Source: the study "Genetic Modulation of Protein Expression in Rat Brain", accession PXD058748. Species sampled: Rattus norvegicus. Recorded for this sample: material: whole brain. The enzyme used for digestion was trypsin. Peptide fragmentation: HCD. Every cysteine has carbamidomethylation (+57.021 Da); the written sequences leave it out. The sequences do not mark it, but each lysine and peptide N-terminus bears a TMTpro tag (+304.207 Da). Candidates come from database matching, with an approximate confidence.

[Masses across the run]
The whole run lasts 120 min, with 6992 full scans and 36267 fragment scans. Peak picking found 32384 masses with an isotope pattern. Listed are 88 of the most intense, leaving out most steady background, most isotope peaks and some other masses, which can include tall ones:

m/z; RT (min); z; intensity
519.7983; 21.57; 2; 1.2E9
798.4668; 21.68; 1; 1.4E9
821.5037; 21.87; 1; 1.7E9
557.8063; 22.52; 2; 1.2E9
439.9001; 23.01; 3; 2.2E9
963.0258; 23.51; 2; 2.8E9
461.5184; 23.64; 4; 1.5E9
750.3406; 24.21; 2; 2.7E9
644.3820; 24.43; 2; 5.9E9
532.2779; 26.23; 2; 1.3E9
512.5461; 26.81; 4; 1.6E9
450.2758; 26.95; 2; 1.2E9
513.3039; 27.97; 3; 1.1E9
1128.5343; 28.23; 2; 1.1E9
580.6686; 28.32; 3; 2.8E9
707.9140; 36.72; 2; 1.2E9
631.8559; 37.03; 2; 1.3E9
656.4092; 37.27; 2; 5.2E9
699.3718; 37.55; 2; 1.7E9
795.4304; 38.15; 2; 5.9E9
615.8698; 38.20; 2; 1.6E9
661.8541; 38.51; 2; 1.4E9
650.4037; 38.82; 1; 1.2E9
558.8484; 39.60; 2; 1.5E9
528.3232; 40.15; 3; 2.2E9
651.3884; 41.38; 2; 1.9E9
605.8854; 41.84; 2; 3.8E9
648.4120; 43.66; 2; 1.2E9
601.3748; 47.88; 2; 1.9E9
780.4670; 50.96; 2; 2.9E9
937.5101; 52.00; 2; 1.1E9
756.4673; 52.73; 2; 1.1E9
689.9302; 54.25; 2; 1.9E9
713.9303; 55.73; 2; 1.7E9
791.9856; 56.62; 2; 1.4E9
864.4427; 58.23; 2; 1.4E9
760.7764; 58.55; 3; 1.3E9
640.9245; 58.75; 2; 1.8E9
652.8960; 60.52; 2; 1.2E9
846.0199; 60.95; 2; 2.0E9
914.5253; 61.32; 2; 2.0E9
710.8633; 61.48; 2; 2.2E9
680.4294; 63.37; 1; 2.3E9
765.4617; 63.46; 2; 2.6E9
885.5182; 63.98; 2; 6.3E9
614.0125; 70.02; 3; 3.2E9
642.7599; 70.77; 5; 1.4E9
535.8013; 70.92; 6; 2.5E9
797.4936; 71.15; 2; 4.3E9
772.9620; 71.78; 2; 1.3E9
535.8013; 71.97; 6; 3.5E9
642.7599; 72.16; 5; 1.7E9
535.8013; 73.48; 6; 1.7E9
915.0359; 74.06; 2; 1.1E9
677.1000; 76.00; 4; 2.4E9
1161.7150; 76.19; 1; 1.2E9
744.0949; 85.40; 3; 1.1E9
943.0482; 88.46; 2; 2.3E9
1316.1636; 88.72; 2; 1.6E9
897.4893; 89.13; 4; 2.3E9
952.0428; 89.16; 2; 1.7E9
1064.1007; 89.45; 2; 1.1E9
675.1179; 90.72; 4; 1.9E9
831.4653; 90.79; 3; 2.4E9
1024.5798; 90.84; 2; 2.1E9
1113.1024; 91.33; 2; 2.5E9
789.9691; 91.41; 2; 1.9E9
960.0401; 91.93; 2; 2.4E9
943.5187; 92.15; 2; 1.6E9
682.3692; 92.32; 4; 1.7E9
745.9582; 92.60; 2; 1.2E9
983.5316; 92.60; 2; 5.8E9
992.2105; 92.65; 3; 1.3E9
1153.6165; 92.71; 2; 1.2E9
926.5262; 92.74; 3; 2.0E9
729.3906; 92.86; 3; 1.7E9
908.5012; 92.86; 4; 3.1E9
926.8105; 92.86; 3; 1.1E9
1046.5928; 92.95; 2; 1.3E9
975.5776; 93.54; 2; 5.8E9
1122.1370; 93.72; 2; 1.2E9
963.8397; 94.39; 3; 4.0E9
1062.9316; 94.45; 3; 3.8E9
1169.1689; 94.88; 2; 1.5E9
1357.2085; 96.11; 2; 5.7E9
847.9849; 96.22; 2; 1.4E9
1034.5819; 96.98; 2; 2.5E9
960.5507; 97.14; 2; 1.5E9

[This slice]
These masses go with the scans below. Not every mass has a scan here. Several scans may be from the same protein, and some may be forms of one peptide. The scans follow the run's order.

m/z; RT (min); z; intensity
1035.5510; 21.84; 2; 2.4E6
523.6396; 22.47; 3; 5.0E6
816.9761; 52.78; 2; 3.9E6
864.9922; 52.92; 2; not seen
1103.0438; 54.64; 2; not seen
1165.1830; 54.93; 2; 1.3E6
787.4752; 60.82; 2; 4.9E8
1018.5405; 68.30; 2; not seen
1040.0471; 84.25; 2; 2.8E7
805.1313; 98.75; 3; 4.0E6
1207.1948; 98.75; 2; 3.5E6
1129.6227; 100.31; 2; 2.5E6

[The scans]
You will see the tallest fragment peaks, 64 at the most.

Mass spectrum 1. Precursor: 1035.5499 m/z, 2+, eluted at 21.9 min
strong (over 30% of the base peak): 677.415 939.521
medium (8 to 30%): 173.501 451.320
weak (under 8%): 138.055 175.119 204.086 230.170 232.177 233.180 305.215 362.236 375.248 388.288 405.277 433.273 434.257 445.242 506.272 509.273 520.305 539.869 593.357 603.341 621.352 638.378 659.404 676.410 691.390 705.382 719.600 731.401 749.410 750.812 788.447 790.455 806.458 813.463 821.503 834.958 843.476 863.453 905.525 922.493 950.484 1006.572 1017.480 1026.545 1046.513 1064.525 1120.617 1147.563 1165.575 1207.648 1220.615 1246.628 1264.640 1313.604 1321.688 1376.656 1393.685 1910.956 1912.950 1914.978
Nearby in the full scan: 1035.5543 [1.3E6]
Candidates:
1. GASTQNSNTVEPEK	near certain, 99%
Explained peaks: 451.320 y1 | 677.415 y3 | 806.458 y4 | 905.525 y5 | 1006.572 y6 | 1120.617 y7 | 1207.648 y8 | 1321.688 y9 | 362.236 b1 | 433.273 b2 | 520.305 b3 | 621.352 b4 | 749.410 b5 | 863.453 b6 | 950.484 b7 | 1064.525 b8 | 1165.575 b9 | 1264.640 b10 | 1393.685 b11 | 659.404 y3-H2O | 788.447 y4-H2O | 603.341 b4-H2O | 731.401 b5-H2O | 1046.513 b8-H2O | 1147.563 b9-H2O | 1246.628 b10-H2O | 1376.656 b11-NH3 | 405.277 a2 | 593.357 a4 | 922.493 a7 | 1026.545 prec-H2O(2+) | 305.215 intact tag

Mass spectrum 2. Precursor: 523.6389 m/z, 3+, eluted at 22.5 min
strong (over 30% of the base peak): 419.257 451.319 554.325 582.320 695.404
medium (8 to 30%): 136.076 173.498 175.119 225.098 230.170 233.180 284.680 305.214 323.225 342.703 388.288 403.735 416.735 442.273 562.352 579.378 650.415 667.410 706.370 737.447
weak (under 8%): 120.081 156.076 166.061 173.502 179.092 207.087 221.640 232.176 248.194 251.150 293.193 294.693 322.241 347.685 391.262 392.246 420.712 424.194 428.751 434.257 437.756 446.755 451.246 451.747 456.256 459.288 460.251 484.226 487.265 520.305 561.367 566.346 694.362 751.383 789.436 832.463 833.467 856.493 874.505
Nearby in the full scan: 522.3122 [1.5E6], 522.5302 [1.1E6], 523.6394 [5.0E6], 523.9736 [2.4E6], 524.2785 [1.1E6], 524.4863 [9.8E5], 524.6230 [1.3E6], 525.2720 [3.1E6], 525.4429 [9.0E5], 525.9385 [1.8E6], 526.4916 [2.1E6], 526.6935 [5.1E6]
Candidates:
1. NYIHSAQK	near certain, 99%
Explained peaks: 451.319 y1 | 579.378 y2 | 650.415 y3 | 737.447 y4 | 874.505 y5 | 437.756 y5(2+) | 419.257 b1 | 582.320 b2 | 695.404 b3 | 832.463 b4 | 416.735 b4(2+) | 460.251 b5(2+) | 561.367 y2-H2O | 562.352 y2-NH3 | 856.493 y5-H2O | 428.751 y5-H2O(2+) | 451.246 b5-H2O(2+) | 391.262 a1 | 554.325 a2 | 667.410 a3 | 207.087 internal HS-H2O | 225.098 internal HS | 251.150 internal IH | 424.194 internal HSAQ | 136.076 imm. Y | 305.214 intact tag

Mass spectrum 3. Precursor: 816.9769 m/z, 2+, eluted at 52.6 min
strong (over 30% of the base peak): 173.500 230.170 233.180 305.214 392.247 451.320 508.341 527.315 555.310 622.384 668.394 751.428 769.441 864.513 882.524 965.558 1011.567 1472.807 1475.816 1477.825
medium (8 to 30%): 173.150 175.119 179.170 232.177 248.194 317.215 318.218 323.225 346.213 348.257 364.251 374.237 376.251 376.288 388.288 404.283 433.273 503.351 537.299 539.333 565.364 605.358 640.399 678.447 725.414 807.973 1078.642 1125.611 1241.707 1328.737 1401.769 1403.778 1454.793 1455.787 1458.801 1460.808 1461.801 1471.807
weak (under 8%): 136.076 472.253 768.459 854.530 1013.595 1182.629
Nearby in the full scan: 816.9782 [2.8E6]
Candidates:
1. SYLTLENGK	near certain, 99%
Explained peaks: 451.320 y1 | 508.341 y2 | 622.384 y3 | 751.428 y4 | 864.513 y5 | 965.558 y6 | 1078.642 y7 | 1241.707 y8 | 392.247 b1 | 555.310 b2 | 668.394 b3 | 769.441 b4 | 882.524 b5 | 1011.567 b6 | 1125.611 b7 | 1182.629 b8 | 605.358 y3-NH3 | 537.299 b2-H2O | 364.251 a1 | 527.315 a2 | 640.399 a3 | 854.530 a5 | 807.973 prec-H2O(2+) | 136.076 imm. Y | 305.214 intact tag

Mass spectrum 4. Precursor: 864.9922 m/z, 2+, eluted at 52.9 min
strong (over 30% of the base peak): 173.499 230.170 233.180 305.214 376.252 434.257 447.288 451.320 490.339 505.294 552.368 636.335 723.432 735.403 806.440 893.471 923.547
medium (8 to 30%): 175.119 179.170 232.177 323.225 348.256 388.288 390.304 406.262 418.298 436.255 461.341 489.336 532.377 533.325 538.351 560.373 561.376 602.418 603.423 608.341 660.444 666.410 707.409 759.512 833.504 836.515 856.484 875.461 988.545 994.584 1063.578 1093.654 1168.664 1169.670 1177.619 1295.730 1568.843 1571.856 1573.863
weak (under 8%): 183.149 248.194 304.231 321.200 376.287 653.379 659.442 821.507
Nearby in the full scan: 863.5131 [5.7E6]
Candidates:
1. EAMVASLGNTK	near certain, 99%
Explained peaks: 451.320 y1 | 552.368 y2 | 666.410 y3 | 723.432 y4 | 836.515 y5 | 923.547 y6 | 994.584 y7 | 1093.654 y8 | 1295.730 y10 | 434.257 b1 | 505.294 b2 | 636.335 b3 | 735.403 b4 | 806.440 b5 | 893.471 b6 | 1063.578 b8 | 1177.619 b9 | 875.461 b6-H2O | 988.545 b7-H2O | 406.262 a1 | 608.341 a3 | 707.409 a4 | 856.484 prec-NH3(2+) | 305.214 intact tag

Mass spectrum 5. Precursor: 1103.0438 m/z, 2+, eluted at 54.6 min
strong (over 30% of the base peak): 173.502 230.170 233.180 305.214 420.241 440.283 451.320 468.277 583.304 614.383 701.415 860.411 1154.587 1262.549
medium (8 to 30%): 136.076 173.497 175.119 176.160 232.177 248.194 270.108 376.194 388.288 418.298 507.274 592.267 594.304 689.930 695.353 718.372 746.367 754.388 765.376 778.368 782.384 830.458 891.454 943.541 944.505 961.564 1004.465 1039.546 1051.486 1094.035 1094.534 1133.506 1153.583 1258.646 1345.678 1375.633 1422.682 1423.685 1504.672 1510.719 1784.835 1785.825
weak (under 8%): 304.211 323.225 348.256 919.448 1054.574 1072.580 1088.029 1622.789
Candidates:
1. YDYNSGEELESYK	near certain, 99%
Explained peaks: 451.320 y1 | 614.383 y2 | 701.415 y3 | 830.458 y4 | 943.541 y5 | 1072.580 y6 | 1258.646 y8 | 1345.678 y9 | 1622.789 y11 | 468.277 b1 | 583.304 b2 | 746.367 b3 | 860.411 b4 | 1004.465 b6 | 1133.506 b7 | 1262.549 b8 | 1375.633 b9 | 1504.672 b10 | 1054.574 y6-H2O | 440.283 a1 | 718.372 a3 | 1094.035 prec-H2O(2+) | 1094.534 prec-NH3(2+) | 136.076 imm. Y | 305.214 intact tag

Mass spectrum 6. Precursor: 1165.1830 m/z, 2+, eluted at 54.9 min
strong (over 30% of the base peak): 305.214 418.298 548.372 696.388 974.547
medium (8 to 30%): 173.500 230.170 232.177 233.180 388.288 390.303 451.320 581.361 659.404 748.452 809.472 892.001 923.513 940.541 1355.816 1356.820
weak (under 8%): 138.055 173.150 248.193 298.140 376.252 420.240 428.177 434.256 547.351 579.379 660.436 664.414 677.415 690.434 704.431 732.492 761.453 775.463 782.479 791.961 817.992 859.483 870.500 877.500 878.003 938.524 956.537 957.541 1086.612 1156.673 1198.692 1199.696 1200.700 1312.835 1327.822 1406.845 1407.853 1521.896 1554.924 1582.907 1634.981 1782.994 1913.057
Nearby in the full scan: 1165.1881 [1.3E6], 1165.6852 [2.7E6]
Candidates:
1. IYDLNKPEAEPK	near certain, 99%
Explained peaks: 451.320 y1 | 548.372 y2 | 677.415 y3 | 748.452 y4 | 877.500 y5 | 974.547 y6 | 1406.845 y7 | 956.537 y11(2+) | 418.298 b1 | 581.361 b2 | 696.388 b3 | 809.472 b4 | 923.513 b5 | 1355.816 b6 | 659.404 y3-H2O | 859.483 y5-H2O | 390.303 a1 | 1327.822 a6 | 1156.673 prec-NH3(2+) | 298.140 internal PEA | 547.351 internal NK | 660.436 internal LNK | 775.463 internal DLNK | 305.214 intact tag | 1356.820 b6 iso1

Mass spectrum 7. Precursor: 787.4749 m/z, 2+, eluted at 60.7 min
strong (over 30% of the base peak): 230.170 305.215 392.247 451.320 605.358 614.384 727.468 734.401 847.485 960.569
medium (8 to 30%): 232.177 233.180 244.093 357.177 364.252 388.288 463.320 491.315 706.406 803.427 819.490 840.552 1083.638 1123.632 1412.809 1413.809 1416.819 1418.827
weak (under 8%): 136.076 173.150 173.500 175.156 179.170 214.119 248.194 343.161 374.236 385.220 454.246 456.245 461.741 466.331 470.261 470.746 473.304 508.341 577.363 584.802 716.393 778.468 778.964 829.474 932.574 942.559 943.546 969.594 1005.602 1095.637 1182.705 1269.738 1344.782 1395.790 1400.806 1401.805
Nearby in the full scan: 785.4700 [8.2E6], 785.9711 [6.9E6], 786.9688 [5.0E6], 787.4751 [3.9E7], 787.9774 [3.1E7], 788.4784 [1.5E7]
Candidates:
1. SVNELIYK	near certain, 99%
Explained peaks: 451.320 y1 | 614.384 y2 | 727.468 y3 | 840.552 y4 | 969.594 y5 | 1083.638 y6 | 1182.705 y7 | 392.247 b1 | 491.315 b2 | 605.358 b3 | 734.401 b4 | 847.485 b5 | 960.569 b6 | 1123.632 b7 | 473.304 b2-H2O | 716.393 b4-H2O | 829.474 b5-H2O | 942.559 b6-H2O | 943.546 b6-NH3 | 364.252 a1 | 463.320 a2 | 577.363 a3 | 706.406 a4 | 819.490 a5 | 932.574 a6 | 1095.637 a7 | 778.468 prec-H2O(2+) | 778.964 prec-NH3(2+) | 214.119 internal VN | 244.093 internal NE | 343.161 internal VNE | 357.177 internal NEL | 456.245 internal VNEL | 470.261 internal NELI | 136.076 imm. Y | 305.215 intact tag

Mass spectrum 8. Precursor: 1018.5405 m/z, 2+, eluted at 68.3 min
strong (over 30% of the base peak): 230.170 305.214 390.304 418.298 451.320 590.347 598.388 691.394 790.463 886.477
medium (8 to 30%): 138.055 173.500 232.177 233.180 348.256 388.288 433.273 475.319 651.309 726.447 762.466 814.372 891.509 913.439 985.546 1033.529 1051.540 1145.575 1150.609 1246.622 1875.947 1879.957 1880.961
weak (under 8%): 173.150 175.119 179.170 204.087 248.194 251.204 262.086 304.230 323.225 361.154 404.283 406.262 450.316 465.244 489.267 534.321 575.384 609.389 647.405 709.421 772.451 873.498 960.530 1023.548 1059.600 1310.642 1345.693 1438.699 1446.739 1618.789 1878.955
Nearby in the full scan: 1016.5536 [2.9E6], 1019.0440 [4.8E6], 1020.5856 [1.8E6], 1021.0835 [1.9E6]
Candidates:
1. IGDTVTCVCQFK	near certain, 99%
Explained peaks: 451.320 y1 | 598.388 y2 | 726.447 y3 | 886.477 y4 | 985.546 y5 | 1145.575 y6 | 1246.622 y7 | 1345.693 y8 | 1446.739 y9 | 1618.789 y11 | 418.298 b1 | 475.319 b2 | 590.347 b3 | 691.394 b4 | 790.463 b5 | 891.509 b6 | 1051.540 b7 | 1150.609 b8 | 1310.642 b9 | 1438.699 b10 | 709.421 y3-NH3 | 772.451 b5-H2O | 873.498 b6-H2O | 1033.529 b7-H2O | 390.304 a1 | 762.466 a5 | 1023.548 a7 | 262.086 internal TC | 361.154 internal VTC | 305.214 intact tag

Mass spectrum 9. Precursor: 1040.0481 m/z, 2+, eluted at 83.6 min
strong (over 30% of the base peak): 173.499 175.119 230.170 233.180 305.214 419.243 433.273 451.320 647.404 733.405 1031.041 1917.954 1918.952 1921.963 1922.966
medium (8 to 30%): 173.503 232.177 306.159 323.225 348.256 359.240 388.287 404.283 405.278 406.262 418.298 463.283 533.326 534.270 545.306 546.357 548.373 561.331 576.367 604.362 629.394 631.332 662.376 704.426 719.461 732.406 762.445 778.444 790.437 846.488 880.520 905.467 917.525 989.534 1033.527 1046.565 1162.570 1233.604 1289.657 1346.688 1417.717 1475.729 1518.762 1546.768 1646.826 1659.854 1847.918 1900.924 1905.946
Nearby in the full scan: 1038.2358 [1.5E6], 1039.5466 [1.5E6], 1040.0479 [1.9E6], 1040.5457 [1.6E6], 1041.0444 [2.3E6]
Candidates:
1. DLAELAEQSSTAAELAR	near certain, 99%
Explained peaks: 175.119 y1 | 359.240 y3 | 905.467 y9 | 1033.527 y10 | 1162.570 y11 | 1233.604 y12 | 1346.688 y13 | 1475.729 y14 | 1546.768 y15 | 1659.854 y16 | 533.326 b2 | 604.362 b3 | 733.405 b4 | 846.488 b5 | 917.525 b6 | 1046.565 b7 | 576.367 a3 | 1031.041 prec-H2O(2+) | 305.214 intact tag

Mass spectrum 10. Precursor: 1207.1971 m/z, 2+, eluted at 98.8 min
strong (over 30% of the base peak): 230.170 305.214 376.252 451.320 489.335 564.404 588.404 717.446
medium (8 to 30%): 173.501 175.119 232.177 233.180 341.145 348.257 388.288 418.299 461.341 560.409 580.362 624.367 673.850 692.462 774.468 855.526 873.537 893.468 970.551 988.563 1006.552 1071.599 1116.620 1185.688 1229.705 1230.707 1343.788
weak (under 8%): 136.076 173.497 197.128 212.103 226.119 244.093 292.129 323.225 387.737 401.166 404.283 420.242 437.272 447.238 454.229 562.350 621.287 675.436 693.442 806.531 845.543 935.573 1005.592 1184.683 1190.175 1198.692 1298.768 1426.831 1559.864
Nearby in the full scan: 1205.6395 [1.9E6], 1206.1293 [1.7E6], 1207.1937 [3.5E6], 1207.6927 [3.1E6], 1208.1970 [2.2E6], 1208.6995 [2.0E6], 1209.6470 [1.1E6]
Candidates:
1. ALVEGVDQLLTDYQIK	near certain, 99%
Explained peaks: 451.320 y1 | 564.404 y2 | 692.462 y3 | 855.526 y4 | 970.551 y5 | 1071.599 y6 | 1184.683 y7 | 376.252 b1 | 489.335 b2 | 588.404 b3 | 717.446 b4 | 774.468 b5 | 873.537 b6 | 988.563 b7 | 1116.620 b8 | 1229.705 b9 | 675.436 y3-NH3 | 348.257 a1 | 461.341 a2 | 560.409 a3 | 845.543 a6 | 1198.692 prec-NH3(2+) | 244.093 internal DQ | 292.129 internal YQ | 401.166 internal EGVD | 136.076 imm. Y | 305.214 intact tag | 1230.707 b9 iso1

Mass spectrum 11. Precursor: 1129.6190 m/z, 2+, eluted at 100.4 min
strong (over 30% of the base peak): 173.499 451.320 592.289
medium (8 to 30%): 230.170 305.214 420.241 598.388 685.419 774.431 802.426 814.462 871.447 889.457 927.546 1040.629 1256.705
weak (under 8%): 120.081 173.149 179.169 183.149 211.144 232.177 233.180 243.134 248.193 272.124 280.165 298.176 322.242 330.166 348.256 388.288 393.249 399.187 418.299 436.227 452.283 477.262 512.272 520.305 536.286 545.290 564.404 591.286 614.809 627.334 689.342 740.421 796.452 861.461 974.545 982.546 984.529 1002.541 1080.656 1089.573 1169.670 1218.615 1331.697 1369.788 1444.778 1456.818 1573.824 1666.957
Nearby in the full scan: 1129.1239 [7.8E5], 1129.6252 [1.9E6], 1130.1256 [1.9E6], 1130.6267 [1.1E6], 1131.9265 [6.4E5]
Candidates:
1. DGDPLSISELLESFK	near certain, 99%
Explained peaks: 451.320 y1 | 598.388 y2 | 685.419 y3 | 814.462 y4 | 927.546 y5 | 1040.629 y6 | 1169.670 y7 | 1256.705 y8 | 1369.788 y9 | 1456.818 y10 | 1666.957 y12 | 420.241 b1 | 477.262 b2 | 592.289 b3 | 689.342 b4 | 802.426 b5 | 889.457 b6 | 1002.541 b7 | 1089.573 b8 | 1218.615 b9 | 1331.697 b10 | 1444.778 b11 | 1573.824 b12 | 796.452 y4-H2O | 871.447 b6-H2O | 984.529 b7-H2O | 774.431 a5 | 861.461 a6 | 974.545 a7 | 183.149 internal PL-CO | 211.144 internal PL | 243.134 internal EL | 280.165 internal PLS-H2O | 298.176 internal PLS | 330.166 internal ISE | 627.334 internal PLSISE | 120.081 imm. F | 305.214 intact tag

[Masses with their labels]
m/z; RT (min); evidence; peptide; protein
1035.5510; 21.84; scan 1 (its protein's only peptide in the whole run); GASTQNSNTVEPEK; Ptprt (rests on one peptide)
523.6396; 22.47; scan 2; NYIHSAQK; Usp8
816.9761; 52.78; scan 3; SYLTLENGK; Gabbr1
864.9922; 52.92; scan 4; EAMVASLGNTK; Ak5
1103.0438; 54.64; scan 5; YDYNSGEELESYK; Strap
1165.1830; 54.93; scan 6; IYDLNKPEAEPK; Strap
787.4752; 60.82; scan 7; SVNELIYK; Rpl7
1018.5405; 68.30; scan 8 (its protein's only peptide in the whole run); IGDTVTCVCQFK; Tmeff2 (rests on one peptide)
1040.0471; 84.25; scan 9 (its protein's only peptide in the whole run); DLAELAEQSSTAAELAR; Mpp2 (rests on one peptide)
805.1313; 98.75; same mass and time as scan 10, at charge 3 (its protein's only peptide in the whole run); ALVEGVDQLLTDYQIK; C5 (rests on one peptide)
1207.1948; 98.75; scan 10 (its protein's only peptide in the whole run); ALVEGVDQLLTDYQIK; C5 (rests on one peptide)
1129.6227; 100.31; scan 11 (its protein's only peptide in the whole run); DGDPLSISELLESFK; Arap2 (rests on one peptide)

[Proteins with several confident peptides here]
- Scans 5 and 6: 2 peptides of Serine-threonine kinase receptor-associated protein (Strap, Q5XIG8). These scans cover residues 126-137 and 250-262 of its 350 residues.